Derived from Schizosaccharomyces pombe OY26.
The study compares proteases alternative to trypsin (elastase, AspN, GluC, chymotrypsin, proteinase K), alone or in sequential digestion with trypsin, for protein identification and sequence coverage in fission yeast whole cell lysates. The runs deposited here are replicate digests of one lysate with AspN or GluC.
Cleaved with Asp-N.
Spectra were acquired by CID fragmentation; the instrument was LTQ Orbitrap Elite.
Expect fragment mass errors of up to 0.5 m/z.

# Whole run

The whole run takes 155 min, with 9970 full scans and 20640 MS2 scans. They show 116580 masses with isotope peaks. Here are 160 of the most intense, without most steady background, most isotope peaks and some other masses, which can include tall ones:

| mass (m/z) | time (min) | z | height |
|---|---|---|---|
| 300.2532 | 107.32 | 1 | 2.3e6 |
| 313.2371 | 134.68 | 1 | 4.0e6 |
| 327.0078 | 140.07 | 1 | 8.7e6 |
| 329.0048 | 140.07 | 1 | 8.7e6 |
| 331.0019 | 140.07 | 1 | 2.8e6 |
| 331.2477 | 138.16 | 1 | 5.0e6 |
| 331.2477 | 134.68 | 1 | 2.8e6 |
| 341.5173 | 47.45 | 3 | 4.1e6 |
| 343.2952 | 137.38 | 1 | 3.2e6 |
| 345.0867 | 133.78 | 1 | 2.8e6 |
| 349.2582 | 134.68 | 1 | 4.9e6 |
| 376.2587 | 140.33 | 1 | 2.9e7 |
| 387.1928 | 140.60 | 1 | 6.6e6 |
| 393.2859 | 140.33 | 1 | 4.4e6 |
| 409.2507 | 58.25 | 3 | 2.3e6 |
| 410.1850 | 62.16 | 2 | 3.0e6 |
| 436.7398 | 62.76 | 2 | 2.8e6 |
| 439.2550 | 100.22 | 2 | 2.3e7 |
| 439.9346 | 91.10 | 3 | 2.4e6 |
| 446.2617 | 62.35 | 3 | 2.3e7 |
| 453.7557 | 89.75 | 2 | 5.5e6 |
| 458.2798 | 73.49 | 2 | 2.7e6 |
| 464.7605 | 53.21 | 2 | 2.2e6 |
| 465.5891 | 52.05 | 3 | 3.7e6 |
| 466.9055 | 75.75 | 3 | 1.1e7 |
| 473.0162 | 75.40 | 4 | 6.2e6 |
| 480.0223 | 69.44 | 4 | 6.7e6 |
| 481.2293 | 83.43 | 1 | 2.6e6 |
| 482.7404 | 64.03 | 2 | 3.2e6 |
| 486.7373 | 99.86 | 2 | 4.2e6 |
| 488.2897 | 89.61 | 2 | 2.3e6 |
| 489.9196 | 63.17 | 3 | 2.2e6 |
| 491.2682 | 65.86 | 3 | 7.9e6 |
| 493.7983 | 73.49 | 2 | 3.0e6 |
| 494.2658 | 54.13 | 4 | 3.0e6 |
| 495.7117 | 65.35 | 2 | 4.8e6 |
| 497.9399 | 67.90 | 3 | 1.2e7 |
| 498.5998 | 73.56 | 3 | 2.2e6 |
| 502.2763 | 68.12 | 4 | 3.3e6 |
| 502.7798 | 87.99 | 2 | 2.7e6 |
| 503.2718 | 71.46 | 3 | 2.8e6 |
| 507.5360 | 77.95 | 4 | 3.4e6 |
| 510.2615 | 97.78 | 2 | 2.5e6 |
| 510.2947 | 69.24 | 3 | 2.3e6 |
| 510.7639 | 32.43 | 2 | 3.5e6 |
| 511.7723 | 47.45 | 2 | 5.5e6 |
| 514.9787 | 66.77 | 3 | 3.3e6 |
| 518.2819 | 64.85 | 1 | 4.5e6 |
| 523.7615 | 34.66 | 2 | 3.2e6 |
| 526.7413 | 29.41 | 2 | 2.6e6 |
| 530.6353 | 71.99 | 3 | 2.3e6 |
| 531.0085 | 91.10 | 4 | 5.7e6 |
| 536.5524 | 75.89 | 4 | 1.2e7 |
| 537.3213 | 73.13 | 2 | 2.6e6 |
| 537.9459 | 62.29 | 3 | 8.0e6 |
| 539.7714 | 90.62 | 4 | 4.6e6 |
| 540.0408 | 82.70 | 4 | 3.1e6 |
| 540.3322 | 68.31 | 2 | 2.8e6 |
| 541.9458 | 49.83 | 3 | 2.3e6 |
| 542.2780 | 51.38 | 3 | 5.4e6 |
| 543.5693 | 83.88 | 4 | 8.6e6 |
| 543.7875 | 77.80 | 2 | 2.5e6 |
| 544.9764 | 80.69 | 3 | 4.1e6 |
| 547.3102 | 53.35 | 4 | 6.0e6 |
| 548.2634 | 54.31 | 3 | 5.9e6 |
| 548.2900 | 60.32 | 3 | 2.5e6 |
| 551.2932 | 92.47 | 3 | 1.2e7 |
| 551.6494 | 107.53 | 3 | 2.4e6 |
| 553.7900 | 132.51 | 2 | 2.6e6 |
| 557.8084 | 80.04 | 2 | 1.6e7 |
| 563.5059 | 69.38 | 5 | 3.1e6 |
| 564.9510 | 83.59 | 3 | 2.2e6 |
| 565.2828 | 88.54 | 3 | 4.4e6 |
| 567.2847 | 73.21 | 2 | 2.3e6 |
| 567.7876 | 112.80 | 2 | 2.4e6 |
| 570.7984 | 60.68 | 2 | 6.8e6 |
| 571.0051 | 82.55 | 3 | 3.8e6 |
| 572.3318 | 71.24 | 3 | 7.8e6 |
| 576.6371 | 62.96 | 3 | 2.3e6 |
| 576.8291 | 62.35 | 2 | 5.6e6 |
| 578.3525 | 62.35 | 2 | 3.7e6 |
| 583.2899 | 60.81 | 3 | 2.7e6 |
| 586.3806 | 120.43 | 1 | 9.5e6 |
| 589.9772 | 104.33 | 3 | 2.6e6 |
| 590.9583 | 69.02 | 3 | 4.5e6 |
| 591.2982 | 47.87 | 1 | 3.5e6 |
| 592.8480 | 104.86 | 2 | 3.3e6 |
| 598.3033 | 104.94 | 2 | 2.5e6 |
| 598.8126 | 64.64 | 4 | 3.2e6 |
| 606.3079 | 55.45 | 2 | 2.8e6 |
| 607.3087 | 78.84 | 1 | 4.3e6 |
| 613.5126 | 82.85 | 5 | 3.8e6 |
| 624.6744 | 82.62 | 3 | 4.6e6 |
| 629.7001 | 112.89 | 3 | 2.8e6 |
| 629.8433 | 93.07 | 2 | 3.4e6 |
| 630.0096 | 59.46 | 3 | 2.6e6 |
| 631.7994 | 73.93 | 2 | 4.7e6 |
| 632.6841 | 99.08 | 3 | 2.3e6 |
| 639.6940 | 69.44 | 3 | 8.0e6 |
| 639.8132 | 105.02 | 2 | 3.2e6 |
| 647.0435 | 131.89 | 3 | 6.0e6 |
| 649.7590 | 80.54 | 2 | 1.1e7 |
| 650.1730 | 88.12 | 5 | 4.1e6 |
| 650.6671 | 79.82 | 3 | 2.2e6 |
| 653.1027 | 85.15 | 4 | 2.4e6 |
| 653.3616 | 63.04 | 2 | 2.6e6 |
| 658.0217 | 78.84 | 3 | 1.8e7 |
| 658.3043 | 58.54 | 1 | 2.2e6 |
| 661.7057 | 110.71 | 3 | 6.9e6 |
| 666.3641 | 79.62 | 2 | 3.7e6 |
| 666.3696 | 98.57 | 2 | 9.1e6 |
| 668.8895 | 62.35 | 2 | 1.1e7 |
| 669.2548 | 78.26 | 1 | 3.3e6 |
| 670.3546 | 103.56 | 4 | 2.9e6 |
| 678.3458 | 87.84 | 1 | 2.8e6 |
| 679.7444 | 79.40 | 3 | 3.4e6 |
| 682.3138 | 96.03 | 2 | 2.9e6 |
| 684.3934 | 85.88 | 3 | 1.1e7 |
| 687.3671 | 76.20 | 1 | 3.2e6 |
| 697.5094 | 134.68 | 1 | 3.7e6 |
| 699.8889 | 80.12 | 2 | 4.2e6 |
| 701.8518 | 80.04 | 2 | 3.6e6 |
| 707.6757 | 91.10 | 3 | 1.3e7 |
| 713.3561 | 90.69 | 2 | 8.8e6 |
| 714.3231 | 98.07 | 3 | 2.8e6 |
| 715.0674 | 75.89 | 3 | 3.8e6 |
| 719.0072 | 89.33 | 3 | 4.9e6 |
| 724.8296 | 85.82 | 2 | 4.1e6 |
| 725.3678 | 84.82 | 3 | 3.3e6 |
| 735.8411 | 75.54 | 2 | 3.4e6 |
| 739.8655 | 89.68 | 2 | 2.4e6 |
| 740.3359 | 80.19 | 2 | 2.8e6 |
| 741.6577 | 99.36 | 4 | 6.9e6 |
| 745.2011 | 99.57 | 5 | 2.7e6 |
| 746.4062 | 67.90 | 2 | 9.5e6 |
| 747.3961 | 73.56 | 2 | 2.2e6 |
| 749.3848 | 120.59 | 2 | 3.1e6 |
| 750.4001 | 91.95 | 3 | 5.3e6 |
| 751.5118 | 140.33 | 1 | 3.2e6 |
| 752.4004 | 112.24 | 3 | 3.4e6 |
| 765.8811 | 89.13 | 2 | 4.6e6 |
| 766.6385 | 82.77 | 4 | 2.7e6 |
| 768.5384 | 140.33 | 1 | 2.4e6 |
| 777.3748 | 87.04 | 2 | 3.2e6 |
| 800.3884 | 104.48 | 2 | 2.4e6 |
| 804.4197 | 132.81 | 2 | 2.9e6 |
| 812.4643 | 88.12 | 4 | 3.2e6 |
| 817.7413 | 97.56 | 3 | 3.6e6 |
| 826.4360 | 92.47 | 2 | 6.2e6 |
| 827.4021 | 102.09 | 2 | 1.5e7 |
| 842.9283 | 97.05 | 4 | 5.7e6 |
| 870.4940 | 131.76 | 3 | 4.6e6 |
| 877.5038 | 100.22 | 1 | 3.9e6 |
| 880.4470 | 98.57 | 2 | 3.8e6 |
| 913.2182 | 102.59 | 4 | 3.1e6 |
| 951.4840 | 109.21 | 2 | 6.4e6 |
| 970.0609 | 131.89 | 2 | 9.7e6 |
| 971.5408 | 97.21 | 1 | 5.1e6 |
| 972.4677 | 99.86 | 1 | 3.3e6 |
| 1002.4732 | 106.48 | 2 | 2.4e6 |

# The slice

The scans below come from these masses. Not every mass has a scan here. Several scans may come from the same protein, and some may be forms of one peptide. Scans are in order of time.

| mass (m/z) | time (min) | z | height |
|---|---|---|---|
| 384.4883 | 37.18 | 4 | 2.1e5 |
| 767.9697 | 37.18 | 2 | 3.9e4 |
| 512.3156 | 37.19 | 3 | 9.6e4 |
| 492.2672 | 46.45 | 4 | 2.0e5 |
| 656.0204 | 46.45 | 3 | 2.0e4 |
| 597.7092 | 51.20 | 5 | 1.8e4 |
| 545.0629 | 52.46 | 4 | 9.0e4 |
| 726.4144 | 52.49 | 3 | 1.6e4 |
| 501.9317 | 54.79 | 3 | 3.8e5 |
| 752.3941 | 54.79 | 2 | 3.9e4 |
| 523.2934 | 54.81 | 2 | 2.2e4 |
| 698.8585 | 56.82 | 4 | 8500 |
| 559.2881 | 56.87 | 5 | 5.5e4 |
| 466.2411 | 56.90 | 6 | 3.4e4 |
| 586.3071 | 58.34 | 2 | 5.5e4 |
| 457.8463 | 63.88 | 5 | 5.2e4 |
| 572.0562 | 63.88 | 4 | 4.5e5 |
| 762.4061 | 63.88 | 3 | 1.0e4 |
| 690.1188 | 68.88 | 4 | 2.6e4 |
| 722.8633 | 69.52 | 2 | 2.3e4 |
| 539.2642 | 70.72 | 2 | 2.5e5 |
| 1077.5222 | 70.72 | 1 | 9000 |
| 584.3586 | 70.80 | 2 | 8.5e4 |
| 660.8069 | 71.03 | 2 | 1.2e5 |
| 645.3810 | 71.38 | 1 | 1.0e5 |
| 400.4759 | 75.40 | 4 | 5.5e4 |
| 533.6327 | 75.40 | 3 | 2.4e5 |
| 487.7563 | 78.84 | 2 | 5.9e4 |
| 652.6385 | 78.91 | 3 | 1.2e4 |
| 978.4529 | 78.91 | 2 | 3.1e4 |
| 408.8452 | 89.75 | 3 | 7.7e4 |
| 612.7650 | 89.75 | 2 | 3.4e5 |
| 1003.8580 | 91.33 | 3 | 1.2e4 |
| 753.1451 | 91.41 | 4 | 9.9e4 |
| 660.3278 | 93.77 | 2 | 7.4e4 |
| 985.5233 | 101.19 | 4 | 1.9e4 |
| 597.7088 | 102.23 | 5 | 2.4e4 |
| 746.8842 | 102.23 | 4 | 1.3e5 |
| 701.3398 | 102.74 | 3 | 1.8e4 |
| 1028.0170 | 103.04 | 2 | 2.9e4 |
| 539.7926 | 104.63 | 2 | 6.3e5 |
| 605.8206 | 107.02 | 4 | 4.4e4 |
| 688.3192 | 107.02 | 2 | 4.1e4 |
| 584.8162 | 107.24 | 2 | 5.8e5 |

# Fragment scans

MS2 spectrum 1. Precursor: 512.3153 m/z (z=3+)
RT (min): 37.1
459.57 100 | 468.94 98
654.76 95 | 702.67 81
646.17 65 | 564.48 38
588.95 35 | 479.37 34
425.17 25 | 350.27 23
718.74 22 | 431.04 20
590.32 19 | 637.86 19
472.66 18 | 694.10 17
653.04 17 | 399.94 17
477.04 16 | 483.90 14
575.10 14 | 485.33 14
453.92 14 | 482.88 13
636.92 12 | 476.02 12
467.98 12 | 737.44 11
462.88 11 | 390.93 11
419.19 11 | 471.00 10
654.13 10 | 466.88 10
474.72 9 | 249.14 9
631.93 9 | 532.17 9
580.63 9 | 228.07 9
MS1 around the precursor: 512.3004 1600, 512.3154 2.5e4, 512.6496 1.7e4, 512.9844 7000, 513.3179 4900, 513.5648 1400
Peak labels:
737.44: y6
482.88: y8++ +KV
590.32: y10++ +NT
654.76: y11++ +K
718.74: y12++ +K
479.37: y12+++
228.07: b2 +VK
350.27: b6++
399.94: b7++ +V
564.48: b10++ +SNK
646.17: b11++ +Y
702.67: b12++ +I
468.94: b12+++
390.93: b7-H2O++
Candidate: VKKNTKVSNKYII [0.99]

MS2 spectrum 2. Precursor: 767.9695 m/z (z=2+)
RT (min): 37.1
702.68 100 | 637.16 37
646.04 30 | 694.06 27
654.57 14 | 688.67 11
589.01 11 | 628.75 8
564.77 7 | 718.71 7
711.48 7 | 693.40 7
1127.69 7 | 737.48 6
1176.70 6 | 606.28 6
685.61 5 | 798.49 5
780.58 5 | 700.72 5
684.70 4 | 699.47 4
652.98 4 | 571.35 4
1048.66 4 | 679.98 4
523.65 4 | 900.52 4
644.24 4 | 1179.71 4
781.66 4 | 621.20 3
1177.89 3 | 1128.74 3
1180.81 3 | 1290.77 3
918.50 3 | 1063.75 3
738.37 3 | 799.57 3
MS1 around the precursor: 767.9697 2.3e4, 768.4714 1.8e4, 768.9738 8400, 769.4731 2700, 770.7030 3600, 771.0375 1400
The same neutral mass as scan 1, in a different charge state and at about the same time. Recurring here: scan 1's b12++, y6 and y11++.
Peak labels:
737.48: y6
1179.71: y10
654.57: y11++ +K
571.35: b5
699.47: b6 +K
798.49: b7 +V
1127.69: b10 +SNK
702.68: b12++ +YI
1048.66: y9-NH3
780.58: b7-H2O
637.16: b11-H2O++
738.37: y6 iso1
799.57: b7 iso1
1128.74: b10 iso1
1180.81: y10 iso1
Candidate: VKKNTKVSNKYII [0.99]

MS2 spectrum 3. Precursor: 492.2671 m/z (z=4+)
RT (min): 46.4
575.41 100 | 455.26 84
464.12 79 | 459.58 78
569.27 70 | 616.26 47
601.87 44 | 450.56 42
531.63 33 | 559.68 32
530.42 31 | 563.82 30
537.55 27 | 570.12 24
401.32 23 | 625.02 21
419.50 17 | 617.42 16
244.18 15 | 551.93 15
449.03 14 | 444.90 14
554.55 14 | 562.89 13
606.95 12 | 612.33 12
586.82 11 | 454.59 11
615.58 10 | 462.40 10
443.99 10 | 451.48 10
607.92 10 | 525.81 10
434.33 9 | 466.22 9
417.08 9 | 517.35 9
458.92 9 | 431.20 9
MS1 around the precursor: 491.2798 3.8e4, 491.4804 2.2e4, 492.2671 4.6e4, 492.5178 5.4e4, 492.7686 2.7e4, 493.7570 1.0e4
Peak labels:
401.32: y3 +IRL
530.42: y4 +E
569.27: y10++
575.41: y15+++
244.18: b2 +DQ
443.99: b8++
Candidate: DQIRTSQGPKHTSEIRL [0.99]

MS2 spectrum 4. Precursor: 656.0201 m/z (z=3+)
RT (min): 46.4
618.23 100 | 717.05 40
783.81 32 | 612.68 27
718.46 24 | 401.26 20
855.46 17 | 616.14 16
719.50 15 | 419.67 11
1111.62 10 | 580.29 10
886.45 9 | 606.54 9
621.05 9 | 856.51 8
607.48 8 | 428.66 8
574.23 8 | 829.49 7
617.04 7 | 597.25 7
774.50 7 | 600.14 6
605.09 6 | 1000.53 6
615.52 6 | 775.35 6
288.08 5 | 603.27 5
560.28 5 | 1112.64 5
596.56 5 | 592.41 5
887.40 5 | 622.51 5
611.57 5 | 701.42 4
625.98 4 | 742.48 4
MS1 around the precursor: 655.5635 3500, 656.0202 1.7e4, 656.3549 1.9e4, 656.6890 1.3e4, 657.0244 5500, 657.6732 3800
Peak labels:
288.08: y2 +RL
401.26: y3 +I
718.46: y6 +TSE
855.46: y7 +H
829.49: b7
886.45: b8 +G
1111.62: b10 +PK
783.81: b14++
612.68: b16+++ +IR
597.25: b5-NH3
774.50: b14-H2O++
616.14: b11-H2O++ or b11-NH3++
719.50: y6 iso1
856.51: y7 iso1
887.40: b8 iso1
1112.64: b10 iso1
Candidate: DQIRTSQGPKHTSEIRL [0.98]

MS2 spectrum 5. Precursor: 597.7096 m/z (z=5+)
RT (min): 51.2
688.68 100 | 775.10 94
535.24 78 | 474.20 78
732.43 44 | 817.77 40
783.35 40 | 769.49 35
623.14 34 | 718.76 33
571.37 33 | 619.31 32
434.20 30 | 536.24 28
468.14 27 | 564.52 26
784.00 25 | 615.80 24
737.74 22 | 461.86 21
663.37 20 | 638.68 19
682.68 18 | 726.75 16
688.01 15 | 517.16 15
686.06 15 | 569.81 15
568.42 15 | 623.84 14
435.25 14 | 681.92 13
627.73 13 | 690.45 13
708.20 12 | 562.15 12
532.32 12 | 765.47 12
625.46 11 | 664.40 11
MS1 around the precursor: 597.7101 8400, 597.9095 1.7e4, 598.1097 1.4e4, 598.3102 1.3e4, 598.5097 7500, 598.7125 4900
Peak labels:
434.20: y3 +MQR
535.24: y4 +T
663.37: y5 +K
775.10: y12++
718.76: b13++
783.35: b14++ +E
688.68: b18+++
536.24: y4 iso1
664.40: y5 iso1
Candidate: DQIRTSQGPKHTSEIRLDMQKTMQR [0.90]

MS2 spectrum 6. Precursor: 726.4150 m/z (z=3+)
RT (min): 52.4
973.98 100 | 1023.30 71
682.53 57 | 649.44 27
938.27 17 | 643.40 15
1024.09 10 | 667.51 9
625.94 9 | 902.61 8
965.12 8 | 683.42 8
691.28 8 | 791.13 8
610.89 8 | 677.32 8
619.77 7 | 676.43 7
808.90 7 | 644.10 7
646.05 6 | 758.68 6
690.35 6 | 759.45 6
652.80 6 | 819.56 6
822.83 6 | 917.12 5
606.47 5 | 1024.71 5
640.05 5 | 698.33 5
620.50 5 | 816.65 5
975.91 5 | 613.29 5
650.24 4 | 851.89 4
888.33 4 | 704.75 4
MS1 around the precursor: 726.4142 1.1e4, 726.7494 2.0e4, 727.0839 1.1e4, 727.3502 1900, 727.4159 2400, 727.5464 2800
Peak labels:
938.27: b17++
625.94: b17+++
973.98: b18++ +A
649.44: b18+++
1023.30: b19++ +V
643.40: y7-H2O
682.53: b19+++ or b6-NH3
902.61: b16++ or y17-H2O++
Candidate: VKKNTKVSNKYIIDATAAVN [0.99]

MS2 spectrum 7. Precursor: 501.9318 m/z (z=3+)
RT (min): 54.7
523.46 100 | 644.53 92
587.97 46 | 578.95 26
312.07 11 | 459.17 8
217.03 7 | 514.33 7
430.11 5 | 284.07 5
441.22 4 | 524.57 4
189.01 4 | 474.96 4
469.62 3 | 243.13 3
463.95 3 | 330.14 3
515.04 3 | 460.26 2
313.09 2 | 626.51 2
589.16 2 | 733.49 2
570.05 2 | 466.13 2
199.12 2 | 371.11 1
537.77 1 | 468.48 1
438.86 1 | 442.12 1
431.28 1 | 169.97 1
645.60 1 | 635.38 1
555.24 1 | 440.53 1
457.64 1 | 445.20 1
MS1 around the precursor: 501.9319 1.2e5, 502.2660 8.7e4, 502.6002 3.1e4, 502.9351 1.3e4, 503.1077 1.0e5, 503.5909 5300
Peak labels:
474.96: y9++
523.46: y10++ +P
587.97: y11++ +E
644.53: y12++ +L
430.11: y12+++
217.03: b2 +DT
330.14: b3 +L
459.17: b4 +E
514.33: y10-H2O++
578.95: y11-H2O++
312.07: b3-H2O
441.22: b4-H2O
189.01: a2
442.12: b4-H2O iso1
460.26: b4 iso1
Candidate: DTLEPNTPHKPLAA [0.90]

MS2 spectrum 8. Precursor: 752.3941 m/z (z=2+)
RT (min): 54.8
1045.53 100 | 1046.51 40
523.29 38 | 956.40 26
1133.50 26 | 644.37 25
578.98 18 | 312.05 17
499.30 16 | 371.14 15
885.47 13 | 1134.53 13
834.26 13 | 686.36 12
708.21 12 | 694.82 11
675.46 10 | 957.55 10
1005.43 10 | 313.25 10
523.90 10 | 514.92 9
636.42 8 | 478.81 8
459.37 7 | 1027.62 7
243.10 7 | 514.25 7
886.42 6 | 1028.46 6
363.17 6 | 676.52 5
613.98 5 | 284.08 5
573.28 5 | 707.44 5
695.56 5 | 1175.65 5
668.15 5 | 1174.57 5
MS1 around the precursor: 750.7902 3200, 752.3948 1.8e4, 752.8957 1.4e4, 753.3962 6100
The same neutral mass as scan 7, at another charge and at about the same time. The peaks in common include that scan's b4, y10++ and y12++.
Peak labels:
371.14: y4
499.30: y5 +K
636.42: y6 +H
1045.53: y10
523.29: y10++
1174.57: y11 +E
644.37: y12++ +L
694.82: y13++ +T
459.37: b4
1005.43: b9
1133.50: b10 +K
1027.62: y10-H2O
514.25: y10-H2O++
578.98: y11-H2O++
312.05: b3-H2O
1046.51: y10 iso1
1134.53: b10 iso1
Candidate: DTLEPNTPHKPLAA [0.99]

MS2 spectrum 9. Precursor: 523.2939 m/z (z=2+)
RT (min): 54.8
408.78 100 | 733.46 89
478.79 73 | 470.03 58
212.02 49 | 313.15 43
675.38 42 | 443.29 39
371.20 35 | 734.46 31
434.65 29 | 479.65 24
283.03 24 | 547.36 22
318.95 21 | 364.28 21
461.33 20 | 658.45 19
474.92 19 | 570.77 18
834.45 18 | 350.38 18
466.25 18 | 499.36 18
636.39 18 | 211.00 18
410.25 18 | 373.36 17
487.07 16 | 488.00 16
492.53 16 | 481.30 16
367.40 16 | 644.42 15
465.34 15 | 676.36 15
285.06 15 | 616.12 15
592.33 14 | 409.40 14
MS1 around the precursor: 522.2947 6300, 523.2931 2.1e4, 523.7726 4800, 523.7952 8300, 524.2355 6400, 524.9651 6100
Against scan 8, the neutral mass is about 458.20 Da lighter. The two peak together, so the shorter may have broken off the longer in the ion source. The peaks in common include that scan's y4, y5 and y6. Moved by the same mass: scan 8's b9 to 547.36 (b5 here), b10 to 675.38 (b6 here).
Peak labels:
371.20: y4
499.36: y5 +K
636.39: y6 +H
318.95: y6++
733.46: y7 +P
367.40: y7++
834.45: y8 +T
474.92: y9++ +N
212.02: b2 +PN
313.15: b3 +T
410.25: b4 +P
547.36: b5 +H
675.38: b6 +K
443.29: b8++ +PL
478.79: b9++ +A
285.06: a3
676.36: b6 iso1
734.46: y7 iso1
Candidate: PNTPHKPLAA [0.99]

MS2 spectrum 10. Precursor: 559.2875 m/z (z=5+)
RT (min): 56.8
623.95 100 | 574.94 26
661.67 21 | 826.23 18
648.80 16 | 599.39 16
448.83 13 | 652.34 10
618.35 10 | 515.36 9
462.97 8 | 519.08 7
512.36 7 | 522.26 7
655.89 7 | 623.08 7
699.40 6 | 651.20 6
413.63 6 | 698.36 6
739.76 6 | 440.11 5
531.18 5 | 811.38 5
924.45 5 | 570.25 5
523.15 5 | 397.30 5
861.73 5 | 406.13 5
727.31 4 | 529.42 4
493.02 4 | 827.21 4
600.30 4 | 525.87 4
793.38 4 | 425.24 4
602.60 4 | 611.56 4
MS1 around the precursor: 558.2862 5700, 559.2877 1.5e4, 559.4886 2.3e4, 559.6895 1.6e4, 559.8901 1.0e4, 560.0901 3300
Peak labels:
425.24: y3 +LHR
512.36: y4 +S
599.39: y5 +S
826.23: y13++
623.95: y15+++ +FA
661.67: y16+++ +I
570.25: b5
698.36: b6 +K
811.38: b7 +L
924.45: b8 +I
462.97: b8++
793.38: b7-H2O
600.30: y5 iso1
Candidate: DSTHEKLIFAPSRYQYEKSSLHR [0.99]

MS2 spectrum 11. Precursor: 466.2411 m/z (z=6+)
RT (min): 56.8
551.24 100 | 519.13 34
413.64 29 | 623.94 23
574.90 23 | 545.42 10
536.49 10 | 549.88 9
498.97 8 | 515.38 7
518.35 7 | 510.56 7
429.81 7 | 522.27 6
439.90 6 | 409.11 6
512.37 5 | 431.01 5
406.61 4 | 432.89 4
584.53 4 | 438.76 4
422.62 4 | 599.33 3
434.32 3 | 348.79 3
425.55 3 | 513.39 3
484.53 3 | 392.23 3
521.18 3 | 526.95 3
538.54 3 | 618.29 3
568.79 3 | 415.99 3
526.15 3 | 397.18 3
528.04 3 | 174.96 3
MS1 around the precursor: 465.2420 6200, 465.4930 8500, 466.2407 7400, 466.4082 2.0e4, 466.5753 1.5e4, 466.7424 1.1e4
The same neutral mass as scan 10, at another charge and at about the same time. The peaks in common include that scan's y4, y5 and y15+++.
Peak labels:
512.37: y4
599.33: y5 +S
551.24: y13+++
623.94: y15+++ +FA
536.49: b9++
Candidate: DSTHEKLIFAPSRYQYEKSSLHR [0.90]

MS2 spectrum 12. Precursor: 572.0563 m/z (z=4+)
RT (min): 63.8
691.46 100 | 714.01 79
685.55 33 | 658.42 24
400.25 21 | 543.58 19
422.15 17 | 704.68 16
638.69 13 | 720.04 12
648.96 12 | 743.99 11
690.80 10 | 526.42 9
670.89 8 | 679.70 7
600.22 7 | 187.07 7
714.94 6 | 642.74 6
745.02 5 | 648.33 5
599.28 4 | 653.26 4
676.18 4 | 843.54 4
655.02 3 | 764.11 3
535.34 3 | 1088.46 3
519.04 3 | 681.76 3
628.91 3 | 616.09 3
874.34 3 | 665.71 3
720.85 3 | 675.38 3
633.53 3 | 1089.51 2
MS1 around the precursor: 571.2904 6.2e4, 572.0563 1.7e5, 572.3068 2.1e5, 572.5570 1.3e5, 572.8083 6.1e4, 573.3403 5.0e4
Peak labels:
599.28: y11++
658.42: y18+++
691.46: y19+++ +V
1088.46: b10
679.70: b12++ +IR
743.99: b13++ +E
638.69: b18+++
655.02: y12-H2O++
704.68: y13-H2O++
843.54: b8-NH3
400.25: y8++ or y11+++
1089.51: b10 iso1
Candidate: DVVSRAMTVEIREGRGVGPEK [0.98]

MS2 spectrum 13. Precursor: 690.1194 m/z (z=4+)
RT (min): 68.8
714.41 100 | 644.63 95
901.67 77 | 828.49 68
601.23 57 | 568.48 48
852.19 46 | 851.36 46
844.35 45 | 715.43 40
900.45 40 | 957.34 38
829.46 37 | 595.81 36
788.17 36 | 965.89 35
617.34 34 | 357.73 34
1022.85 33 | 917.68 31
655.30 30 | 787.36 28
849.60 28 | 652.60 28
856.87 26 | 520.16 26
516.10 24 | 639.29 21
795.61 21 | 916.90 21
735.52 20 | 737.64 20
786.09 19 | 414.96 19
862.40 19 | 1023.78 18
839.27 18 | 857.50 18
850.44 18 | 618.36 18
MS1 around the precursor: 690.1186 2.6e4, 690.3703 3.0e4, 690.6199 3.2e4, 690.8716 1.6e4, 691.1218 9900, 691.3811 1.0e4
Peak labels:
516.10: y4
617.34: y5 +T
714.41: y6 +P
357.73: y6++
828.49: y7 +N
414.96: y7++
957.34: y8 +E
849.60: y22+++
735.52: b7
787.36: b14++
851.36: b15++ +Q
601.23: b16+++ +V
965.89: b17++ +E
1022.85: b18++ +N
618.36: y5 iso1
715.43: y6 iso1
829.46: y7 iso1
Candidate: PNPNQAIKKENEPIQVENPTELVR [0.90]

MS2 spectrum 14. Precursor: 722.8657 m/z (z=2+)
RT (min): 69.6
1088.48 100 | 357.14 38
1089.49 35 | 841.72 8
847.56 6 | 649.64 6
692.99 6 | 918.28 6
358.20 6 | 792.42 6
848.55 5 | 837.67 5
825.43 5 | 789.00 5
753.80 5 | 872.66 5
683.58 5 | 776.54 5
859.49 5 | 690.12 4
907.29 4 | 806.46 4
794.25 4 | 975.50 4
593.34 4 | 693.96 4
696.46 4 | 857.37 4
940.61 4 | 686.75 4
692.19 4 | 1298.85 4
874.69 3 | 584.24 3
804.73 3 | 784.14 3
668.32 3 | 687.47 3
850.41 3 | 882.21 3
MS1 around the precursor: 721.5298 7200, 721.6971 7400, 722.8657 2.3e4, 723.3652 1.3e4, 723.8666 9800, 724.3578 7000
Peak labels:
357.14: y3 +PLQ
841.72: y8
940.61: y9 +V
847.56: b8
918.28: b9 +A
975.50: b10 +G
1088.48: b11 +L
1298.85: b13 +PL
1089.49: b11 iso1
Candidate: DGNAM[Oxidation]VSRAGLPLQ [0.99]

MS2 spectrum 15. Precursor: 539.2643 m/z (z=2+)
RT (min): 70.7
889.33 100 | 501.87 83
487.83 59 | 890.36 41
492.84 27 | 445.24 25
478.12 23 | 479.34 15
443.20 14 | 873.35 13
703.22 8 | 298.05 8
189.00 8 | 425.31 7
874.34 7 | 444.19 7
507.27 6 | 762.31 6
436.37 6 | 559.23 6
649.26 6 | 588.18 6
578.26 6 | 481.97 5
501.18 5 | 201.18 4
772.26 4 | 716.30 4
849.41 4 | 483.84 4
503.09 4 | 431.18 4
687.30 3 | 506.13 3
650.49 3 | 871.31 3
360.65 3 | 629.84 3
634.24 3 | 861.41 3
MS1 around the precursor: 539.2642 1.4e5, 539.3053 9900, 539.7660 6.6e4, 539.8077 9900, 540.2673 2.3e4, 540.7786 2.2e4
Peak labels:
634.24: y6
762.31: y7 +K
861.41: y8 +V
431.18: y8++
444.19: b4
501.18: b5 +G
588.18: b6 +S
703.22: b7 +D
889.33: b8 +W
445.24: b8++
501.87: b9++ +L
559.23: y5-H2O
298.05: b3-H2O
871.31: b8-H2O
492.84: b9-H2O++
890.36: b8 iso1
Candidate: DTVKGSDWLG [0.99]

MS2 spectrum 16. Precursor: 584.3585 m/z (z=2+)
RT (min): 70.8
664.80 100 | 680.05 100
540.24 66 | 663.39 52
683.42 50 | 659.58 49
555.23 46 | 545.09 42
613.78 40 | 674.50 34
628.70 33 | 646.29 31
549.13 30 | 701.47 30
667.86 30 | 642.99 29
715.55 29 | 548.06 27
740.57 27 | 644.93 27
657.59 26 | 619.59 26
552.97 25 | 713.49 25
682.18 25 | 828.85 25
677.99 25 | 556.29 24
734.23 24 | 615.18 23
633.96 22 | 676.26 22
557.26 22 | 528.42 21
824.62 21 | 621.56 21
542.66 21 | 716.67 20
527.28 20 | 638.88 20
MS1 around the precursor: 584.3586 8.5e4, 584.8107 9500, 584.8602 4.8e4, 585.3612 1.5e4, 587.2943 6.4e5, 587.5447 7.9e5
Peak labels:
540.24: b5
Candidate: VQAKIAPSLLAG [0.60] / another sequence or form [0.40]

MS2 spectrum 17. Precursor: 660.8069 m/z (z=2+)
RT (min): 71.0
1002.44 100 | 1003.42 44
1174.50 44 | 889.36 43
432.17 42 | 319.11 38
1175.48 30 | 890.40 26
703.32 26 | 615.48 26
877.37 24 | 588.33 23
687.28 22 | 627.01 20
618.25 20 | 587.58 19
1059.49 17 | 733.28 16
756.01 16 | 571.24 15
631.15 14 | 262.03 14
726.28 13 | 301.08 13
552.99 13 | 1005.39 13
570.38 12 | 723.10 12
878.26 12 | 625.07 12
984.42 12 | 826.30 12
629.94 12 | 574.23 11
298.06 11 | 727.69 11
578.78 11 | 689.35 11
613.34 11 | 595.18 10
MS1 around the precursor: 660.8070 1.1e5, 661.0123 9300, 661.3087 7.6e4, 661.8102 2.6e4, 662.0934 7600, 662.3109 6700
Against scan 15, this peptide measures about 243.09 Da heavier. Recurring here: scan 15's b6, b7 and b8. Shifted by that mass, divided by the ion's charge: that scan's y6 to 877.37 (y8 here), y7 to 1005.39 (y9 here), y8++ to 552.99 (y10++ here).
Peak labels:
262.03: y2 +DQ
319.11: y3 +G
432.17: y4 +L
618.25: y5 +W
733.28: y6 +D
877.37: y8 +GS
1005.39: y9 +K
552.99: y10++ +V
588.33: b6
703.32: b7 +D
889.36: b8 +W
1002.44: b9 +L
1059.49: b10 +G
1174.50: b11 +D
301.08: y3-H2O
298.06: b3-H2O
571.24: b6-NH3
984.42: b9-H2O
878.26: y8 iso1
890.40: b8 iso1
1003.42: b9 iso1
1175.48: b11 iso1
Candidate: DTVKGSDWLGDQ [0.99]

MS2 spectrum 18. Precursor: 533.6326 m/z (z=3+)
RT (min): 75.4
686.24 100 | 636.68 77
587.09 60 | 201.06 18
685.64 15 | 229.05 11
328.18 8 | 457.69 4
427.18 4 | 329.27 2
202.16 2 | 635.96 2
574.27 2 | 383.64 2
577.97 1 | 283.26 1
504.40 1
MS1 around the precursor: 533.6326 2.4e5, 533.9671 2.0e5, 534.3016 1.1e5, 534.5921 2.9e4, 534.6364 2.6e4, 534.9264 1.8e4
Peak labels:
587.09: y10++
636.68: y11++ +V
686.24: y12++ +V
457.69: y12+++
229.05: b2 +DI
328.18: b3 +V
427.18: b4 +V
574.27: b5 +F
201.06: a2
Candidate: DIVVFGRAC[Carbamidomethyl]ALHIK [0.90]

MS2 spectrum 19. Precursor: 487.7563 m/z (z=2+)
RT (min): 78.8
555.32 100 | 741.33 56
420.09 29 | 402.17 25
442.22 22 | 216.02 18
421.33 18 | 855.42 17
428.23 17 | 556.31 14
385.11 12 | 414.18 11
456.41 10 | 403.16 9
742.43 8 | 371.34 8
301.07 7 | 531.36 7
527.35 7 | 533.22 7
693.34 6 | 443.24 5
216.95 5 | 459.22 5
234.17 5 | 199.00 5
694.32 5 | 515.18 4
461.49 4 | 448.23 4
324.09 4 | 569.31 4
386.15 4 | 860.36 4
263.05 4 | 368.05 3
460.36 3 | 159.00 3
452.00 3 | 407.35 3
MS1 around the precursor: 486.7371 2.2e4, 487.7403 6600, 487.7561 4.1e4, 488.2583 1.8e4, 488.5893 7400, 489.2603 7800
Peak labels:
234.17: y2 +NT
420.09: y3 +W
533.22: y4 +I
442.22: b4
555.32: b5 +I
741.33: b6 +W
371.34: b6++
855.42: b7 +N
428.23: b7++
216.02: y2-H2O
402.17: y3-H2O
515.18: y4-H2O
301.07: a3
414.18: a4
527.35: a5
159.00: imm W
443.24: b4 iso1
556.31: b5 iso1
742.43: b6 iso1
Candidate: DRGLIWNT [0.99]

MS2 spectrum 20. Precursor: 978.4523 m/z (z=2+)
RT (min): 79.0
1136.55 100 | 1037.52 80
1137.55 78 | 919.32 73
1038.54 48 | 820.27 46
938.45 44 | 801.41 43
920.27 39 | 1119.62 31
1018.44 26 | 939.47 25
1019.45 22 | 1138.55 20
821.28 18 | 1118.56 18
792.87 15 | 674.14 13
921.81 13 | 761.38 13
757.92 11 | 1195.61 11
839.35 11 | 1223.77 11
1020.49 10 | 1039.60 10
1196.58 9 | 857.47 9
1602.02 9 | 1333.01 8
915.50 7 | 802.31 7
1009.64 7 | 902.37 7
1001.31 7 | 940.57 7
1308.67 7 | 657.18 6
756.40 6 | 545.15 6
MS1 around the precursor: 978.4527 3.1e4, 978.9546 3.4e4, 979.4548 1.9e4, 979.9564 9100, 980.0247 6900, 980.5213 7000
Peak labels:
820.27: y7
919.32: y8 +V
1018.44: y9 +V
857.47: y14++
839.35: b6
938.45: b7 +V
1037.52: b8 +V
1136.55: b9 +V
902.37: y8-NH3
1001.31: y9-NH3
545.15: b4-NH3
1118.56: b9-H2O
1009.64: a8
920.27: y8 iso1
939.47: b7 iso1
1038.54: b8 iso1
1137.55: b9 iso1
Candidate: ELRYYNVVVGNDEEEQ [0.90]

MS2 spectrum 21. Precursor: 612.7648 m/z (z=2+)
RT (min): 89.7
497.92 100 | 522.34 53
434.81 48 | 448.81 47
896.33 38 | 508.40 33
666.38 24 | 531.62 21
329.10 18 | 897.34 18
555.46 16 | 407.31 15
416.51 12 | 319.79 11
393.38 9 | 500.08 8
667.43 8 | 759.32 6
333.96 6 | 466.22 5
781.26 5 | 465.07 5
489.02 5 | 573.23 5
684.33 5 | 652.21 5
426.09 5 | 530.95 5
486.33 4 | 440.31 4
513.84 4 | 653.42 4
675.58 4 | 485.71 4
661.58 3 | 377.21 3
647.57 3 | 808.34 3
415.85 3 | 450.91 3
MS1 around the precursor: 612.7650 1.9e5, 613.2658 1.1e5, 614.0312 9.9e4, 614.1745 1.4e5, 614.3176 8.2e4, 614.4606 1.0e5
Peak labels:
329.10: y2 +FY
466.22: y3 +H
652.21: y4 +W
808.34: y5 +R
497.92: y6++ +W
555.46: y7++ +D
573.23: b4
759.32: b5 +W
896.33: b6 +H
448.81: b6++
522.34: b7++ +F
897.34: b6 iso1
Candidate: DDWRWHFY [0.99]

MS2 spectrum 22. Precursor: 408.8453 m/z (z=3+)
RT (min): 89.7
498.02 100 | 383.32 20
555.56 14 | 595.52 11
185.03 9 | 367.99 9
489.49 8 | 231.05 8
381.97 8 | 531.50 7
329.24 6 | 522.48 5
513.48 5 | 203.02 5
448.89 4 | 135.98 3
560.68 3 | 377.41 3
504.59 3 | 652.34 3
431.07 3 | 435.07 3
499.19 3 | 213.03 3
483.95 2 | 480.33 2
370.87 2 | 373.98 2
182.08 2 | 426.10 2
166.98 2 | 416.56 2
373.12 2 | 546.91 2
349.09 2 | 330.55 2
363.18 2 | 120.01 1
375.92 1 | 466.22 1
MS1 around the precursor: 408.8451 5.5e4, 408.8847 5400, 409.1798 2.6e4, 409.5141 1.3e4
Same neutral mass as scan 21, at another charge and at about the same time. The peaks in common include that scan's b6++, b7++, y2, y4, y6++ and y7++.
Peak labels:
182.08: y1 +Y
329.24: y2 +F
652.34: y4 +WH
498.02: y6++ +WR
555.56: y7++ +D
231.05: b2 +DD
448.89: b6++
522.48: b7++ +F
489.49: y6-NH3++
213.03: b2-H2O
203.02: a2
135.98: imm Y
Candidate: DDWRWHFY [0.99]

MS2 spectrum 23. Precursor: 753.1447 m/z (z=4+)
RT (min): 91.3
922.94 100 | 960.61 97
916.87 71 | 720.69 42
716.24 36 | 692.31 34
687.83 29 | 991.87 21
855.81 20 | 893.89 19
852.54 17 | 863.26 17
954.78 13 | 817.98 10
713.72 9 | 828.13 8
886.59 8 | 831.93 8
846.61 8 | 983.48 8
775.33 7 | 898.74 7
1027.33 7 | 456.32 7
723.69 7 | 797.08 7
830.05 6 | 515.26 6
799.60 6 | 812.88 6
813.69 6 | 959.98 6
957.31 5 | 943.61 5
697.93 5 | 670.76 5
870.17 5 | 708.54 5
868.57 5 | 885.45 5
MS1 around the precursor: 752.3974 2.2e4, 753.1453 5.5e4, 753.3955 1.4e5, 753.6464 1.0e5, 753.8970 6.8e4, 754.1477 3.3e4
Peak labels:
687.83: y7
863.26: y17++
898.74: y18++ +A
991.87: y20++ +GE
456.32: b4
723.69: b7 +PGL
886.59: b8 +Y
855.81: b26+++
893.89: b27+++ +N
960.61: b29+++ +SL
868.57: b8-H2O
922.94: b28+++ or y28+++
Candidate: DKIVPGLYAAGEAAC[Carbamidomethyl]VSVHGGNRLGANSLL [0.99]

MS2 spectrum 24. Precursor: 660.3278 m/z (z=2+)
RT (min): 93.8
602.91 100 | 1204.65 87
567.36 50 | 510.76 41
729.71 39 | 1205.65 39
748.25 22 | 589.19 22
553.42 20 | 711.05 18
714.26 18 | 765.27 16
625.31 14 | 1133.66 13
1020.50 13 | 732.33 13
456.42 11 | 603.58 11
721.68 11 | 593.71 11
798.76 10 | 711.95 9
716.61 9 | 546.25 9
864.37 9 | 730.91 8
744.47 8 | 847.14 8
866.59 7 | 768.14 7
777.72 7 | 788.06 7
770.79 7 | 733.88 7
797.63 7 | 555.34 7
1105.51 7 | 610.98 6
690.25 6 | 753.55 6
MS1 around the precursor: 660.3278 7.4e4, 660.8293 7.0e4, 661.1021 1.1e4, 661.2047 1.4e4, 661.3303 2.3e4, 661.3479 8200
Peak labels:
456.42: y4
555.34: y5 +V
797.63: y7 +EL
1204.65: y10 +EDY
765.27: b6
864.37: b7 +V
1020.50: b8 +R
510.76: b8++
1133.66: b9 +L
567.36: b9++
1105.51: a9
602.91: y10++ or b10++
1205.65: y10 iso1
Candidate: DEDYELVRLAP [0.90] / EDDYELVRLAP [0.05]

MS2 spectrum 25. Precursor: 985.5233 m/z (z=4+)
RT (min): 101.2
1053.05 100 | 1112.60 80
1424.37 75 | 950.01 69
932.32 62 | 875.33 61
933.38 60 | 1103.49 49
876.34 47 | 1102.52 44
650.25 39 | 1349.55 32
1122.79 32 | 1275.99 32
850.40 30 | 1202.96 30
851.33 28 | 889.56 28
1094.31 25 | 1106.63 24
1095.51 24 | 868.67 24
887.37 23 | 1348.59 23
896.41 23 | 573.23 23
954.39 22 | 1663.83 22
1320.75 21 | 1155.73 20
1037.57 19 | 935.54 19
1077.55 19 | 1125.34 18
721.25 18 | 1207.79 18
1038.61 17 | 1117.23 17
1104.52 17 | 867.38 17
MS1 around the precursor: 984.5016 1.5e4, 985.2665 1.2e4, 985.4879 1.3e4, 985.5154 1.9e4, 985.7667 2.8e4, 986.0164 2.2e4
Peak labels: no assignments
Candidate: no confident match

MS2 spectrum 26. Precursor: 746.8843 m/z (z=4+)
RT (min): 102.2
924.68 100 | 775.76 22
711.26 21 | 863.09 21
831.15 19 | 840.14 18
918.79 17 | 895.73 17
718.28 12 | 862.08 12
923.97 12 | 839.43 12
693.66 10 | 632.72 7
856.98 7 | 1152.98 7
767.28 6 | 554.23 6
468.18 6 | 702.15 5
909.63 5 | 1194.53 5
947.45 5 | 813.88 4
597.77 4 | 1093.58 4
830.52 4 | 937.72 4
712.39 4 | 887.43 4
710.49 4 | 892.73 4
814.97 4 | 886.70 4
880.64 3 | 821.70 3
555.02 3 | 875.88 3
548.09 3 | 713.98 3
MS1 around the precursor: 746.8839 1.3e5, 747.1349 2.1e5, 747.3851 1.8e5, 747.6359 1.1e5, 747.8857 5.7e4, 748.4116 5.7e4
Peak labels:
468.18: y4
909.63: y8
711.26: y13++
775.76: y14++ +E
839.43: y15++ +Q
862.08: y22+++
548.09: b5
1093.58: b9
1194.53: b10 +T
718.28: b12++ +LQ
947.45: b8-NH3
Candidate: DVSVFRMEETLQEGVKNIARVDGTYK [0.99]

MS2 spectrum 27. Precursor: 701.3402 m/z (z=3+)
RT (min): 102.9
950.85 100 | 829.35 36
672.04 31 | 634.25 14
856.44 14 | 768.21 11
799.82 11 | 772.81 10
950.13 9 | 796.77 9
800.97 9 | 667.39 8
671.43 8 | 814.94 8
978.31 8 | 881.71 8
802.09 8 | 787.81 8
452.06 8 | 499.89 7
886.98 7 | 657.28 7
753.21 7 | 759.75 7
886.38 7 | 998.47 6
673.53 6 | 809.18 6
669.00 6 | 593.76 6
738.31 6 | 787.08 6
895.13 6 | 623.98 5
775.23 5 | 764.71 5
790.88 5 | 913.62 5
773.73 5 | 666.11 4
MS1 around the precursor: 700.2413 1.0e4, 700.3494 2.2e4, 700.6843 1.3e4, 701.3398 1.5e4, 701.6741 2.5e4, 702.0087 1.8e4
Peak labels:
657.28: b5
998.47: b8 +VIE
499.89: b8++
772.81: b12++
829.35: b13++ +I
886.38: b14++ +D
950.85: b15++ +Q
634.25: b15+++
672.04: b16+++ +L
738.31: b6-H2O
Candidate: DC[Carbamidomethyl]HLMVIEPERYIDQLA [0.99]

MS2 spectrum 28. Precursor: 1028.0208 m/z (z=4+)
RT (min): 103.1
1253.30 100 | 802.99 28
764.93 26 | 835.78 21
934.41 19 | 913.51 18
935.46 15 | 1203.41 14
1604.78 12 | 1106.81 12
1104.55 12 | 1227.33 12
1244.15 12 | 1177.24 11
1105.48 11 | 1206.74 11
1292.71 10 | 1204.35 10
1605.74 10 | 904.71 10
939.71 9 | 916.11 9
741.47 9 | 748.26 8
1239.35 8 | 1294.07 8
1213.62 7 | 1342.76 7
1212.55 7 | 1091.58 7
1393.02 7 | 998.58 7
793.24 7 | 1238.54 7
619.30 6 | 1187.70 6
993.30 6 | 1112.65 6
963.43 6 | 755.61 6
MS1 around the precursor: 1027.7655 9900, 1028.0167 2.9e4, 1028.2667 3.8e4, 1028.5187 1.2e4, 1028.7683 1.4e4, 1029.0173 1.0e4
Peak labels: no assignments
Candidate: unassigned

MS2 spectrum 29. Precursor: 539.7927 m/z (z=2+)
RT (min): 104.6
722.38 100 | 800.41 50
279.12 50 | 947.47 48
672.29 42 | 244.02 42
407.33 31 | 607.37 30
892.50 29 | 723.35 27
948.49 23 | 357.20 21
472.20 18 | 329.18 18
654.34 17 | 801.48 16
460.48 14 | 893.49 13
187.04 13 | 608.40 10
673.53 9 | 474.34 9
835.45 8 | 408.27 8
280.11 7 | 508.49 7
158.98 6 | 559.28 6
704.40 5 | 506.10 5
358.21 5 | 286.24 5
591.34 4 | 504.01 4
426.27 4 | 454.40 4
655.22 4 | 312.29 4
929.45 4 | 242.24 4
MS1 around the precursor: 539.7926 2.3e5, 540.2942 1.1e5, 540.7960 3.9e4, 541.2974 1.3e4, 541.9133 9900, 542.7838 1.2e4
Peak labels:
279.12: y2 +FL
407.33: y3 +K
607.37: y5 +SL
722.38: y6 +D
835.45: y7 +L
892.50: y8 +G
187.04: b2 +DA
244.02: b3 +G
357.20: b4 +L
472.20: b5 +D
559.28: b6 +S
672.29: b7 +L
800.41: b8 +K
947.47: b9 +F
474.34: b9++
704.40: y6-H2O
654.34: b7-H2O
929.45: b9-H2O
158.98: a2
329.18: a4
358.21: b4 iso1
408.27: y3 iso1
608.40: y5 iso1
655.22: b7-H2O iso1
723.35: y6 iso1
801.48: b8 iso1
893.49: y8 iso1
948.49: b9 iso1
Candidate: DAGLDSLKFL [0.99]

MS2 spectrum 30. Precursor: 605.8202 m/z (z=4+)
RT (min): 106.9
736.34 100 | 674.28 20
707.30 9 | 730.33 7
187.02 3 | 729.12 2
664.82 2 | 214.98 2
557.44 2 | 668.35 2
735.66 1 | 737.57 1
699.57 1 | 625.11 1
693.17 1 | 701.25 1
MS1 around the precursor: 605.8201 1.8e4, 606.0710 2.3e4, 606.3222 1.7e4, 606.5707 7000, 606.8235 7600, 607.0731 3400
Peak labels:
729.12: y13++
674.28: y17+++
707.30: y18+++ +V
736.34: y19+++ +S
187.02: a2
Candidate: DVSVFRMEETLQEGVKNIARV [0.90]

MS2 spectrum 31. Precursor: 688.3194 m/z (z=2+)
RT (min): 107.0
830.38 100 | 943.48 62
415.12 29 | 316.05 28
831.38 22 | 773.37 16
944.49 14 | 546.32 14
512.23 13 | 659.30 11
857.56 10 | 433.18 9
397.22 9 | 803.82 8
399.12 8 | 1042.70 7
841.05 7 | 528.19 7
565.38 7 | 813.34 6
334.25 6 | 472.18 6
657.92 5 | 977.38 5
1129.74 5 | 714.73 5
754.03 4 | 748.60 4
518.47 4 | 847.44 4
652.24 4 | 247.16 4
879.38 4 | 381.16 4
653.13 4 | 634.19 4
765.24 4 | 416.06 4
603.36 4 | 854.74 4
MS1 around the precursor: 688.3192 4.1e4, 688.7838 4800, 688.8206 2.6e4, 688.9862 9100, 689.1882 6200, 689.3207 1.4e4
Peak labels:
399.12: y3 +ENH
512.23: y4 +L
659.30: y5 +F
773.37: y6 +N
830.38: y7 +G
943.48: y8 +I
472.18: y8++
565.38: y10++ +SV
247.16: b2 +DM
334.25: b3 +S
433.18: b4 +V
546.32: b5 +I
603.36: b6 +G
977.38: b9 +NFL
381.16: y3-H2O
813.34: y7-NH3
316.05: b3-H2O
415.12: b4-H2O
528.19: b5-H2O
847.44: b8-NH3
416.06: b4-H2O iso1
831.38: y7 iso1
944.49: y8 iso1
Candidate: DMSVIGNFLENH [0.99]

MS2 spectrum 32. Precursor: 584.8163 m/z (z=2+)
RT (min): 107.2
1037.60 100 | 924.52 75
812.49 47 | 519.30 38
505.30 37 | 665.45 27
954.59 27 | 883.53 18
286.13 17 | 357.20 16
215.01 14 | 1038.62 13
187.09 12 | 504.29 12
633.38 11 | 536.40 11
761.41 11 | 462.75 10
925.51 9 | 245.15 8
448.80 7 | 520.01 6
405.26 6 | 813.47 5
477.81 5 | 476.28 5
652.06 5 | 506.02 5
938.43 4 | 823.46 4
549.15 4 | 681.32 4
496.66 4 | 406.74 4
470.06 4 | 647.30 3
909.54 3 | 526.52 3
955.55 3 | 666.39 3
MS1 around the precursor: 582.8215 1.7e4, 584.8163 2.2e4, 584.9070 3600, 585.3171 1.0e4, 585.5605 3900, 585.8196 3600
Peak labels:
245.15: y2 +LI
536.40: y4 +KY
665.45: y5 +E
812.49: y6 +F
406.74: y6++
883.53: y7 +A
954.59: y8 +A
477.81: y8++
215.01: b2 +DV
286.13: b3 +A
357.20: b4 +A
504.29: b5 +F
633.38: b6 +E
761.41: b7 +K
924.52: b8 +Y
462.75: b8++
1037.60: b9 +L
187.09: a2
476.28: a5
519.30: b9++ or y4-NH3
666.39: y5 iso1
813.47: y6 iso1
925.51: b8 iso1
955.55: y8 iso1
1038.62: b9 iso1
Candidate: DVAAFEKYLI [0.99]

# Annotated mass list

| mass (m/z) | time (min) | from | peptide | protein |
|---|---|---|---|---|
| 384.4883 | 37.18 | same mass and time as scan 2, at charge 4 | VKKNTKVSNKYII | rpl22 |
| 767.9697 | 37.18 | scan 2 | VKKNTKVSNKYII | rpl22 |
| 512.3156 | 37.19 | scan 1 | VKKNTKVSNKYII | rpl22 |
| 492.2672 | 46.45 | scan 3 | DQIRTSQGPKHTSEIRL | sdh1 |
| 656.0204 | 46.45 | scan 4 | DQIRTSQGPKHTSEIRL | sdh1 |
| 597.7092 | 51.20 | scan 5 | DQIRTSQGPKHTSEIRLDMQKTMQR | sdh1 |
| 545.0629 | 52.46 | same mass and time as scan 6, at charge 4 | VKKNTKVSNKYIIDATAAVN | rpl22 |
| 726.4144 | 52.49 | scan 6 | VKKNTKVSNKYIIDATAAVN | rpl22 |
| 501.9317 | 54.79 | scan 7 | DTLEPNTPHKPLAA | sdh1 |
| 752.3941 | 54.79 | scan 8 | DTLEPNTPHKPLAA | sdh1 |
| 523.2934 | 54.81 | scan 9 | PNTPHKPLAA | sdh1 |
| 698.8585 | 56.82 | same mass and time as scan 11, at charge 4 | DSTHEKLIFAPSRYQYEKSSLHR | SPAC1093.02 |
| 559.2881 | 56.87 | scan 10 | DSTHEKLIFAPSRYQYEKSSLHR | SPAC1093.02 |
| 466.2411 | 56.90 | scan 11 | DSTHEKLIFAPSRYQYEKSSLHR | SPAC1093.02 |
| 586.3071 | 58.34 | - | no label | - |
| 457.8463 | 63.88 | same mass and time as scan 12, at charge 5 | DVVSRAMTVEIREGRGVGPEK | sdh1 |
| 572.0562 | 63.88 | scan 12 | DVVSRAMTVEIREGRGVGPEK | sdh1 |
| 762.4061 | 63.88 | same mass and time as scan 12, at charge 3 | DVVSRAMTVEIREGRGVGPEK | sdh1 |
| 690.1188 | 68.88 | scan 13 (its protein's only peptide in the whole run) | PNPNQAIKKENEPIQVENPTELVR | obp1 (rests on one peptide) |
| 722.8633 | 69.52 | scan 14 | DGNAM[Oxidation]VSRAGLPLQ | sdh1 |
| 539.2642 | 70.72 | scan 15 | DTVKGSDWLG | sdh1 |
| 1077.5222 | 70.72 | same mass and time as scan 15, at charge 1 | DTVKGSDWLG | sdh1 |
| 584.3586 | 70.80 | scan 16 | VQAKIAPSLLAG (uncertain) | SPAC31G5.05c, if the peptide is right |
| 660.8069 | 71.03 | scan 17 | DTVKGSDWLGDQ | sdh1 |
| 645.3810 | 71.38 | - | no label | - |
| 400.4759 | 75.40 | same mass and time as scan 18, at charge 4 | DIVVFGRAC[Carbamidomethyl]ALHIK | sdh1 |
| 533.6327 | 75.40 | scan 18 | DIVVFGRAC[Carbamidomethyl]ALHIK | sdh1 |
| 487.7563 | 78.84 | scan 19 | DRGLIWNT | sdh1 |
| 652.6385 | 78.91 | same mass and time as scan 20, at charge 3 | ELRYYNVVVGNDEEEQ | rpl22 |
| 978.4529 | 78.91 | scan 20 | ELRYYNVVVGNDEEEQ | rpl22 |
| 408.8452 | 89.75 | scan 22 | DDWRWHFY | sdh1 |
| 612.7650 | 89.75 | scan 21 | DDWRWHFY | sdh1 |
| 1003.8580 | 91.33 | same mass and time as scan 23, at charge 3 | DKIVPGLYAAGEAAC[Carbamidomethyl]VSVHGGNRLGANSLL | sdh1 |
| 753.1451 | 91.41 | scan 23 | DKIVPGLYAAGEAAC[Carbamidomethyl]VSVHGGNRLGANSLL | sdh1 |
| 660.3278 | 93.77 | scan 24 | DEDYELVRLAP | SPAC1093.02 |
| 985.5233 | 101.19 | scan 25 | no label | - |
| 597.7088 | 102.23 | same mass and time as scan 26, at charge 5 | DVSVFRMEETLQEGVKNIARVDGTYK | sdh1 |
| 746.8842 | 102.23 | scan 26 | DVSVFRMEETLQEGVKNIARVDGTYK | sdh1 |
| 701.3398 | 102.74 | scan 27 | DC[Carbamidomethyl]HLMVIEPERYIDQLA | SPAC31G5.05c |
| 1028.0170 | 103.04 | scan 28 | no label | - |
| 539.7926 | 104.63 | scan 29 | DAGLDSLKFL | sdh1 |
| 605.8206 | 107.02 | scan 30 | DVSVFRMEETLQEGVKNIARV | sdh1 |
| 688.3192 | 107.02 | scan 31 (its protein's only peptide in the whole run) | DMSVIGNFLENH | aah1 (rests on one peptide) |
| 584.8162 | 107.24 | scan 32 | DVAAFEKYLI | rpl22 |

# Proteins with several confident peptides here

- Scans 1, 2, 6, 20 and 32: 4 peptides of Large ribosomal subunit protein eL22 (rpl22, Q09668). These scans cover residues 2-21, 26-35 and 102-117 of its 117 residues.
- Scans 3, 4, 5, 7, 8, 9, 12, 14, 15, 17, 18, 19, 21, 22, 23, 26, 29 and 30: 15 peptides of Probable succinate dehydrogenase [ubiquinone] flavoprotein subunit, mitochondrial (sdh1, Q9UTJ7). These scans cover residues 110-129, 268-281, 334-354, 423-541 and 547-554 of its 641 residues.
- Scans 10, 11 and 24: 2 peptides of Probable pyridoxamine 5'-phosphate oxidase (SPAC1093.02, Q9UTQ1). These scans cover residues 6-28 and 221-231 of its 231 residues.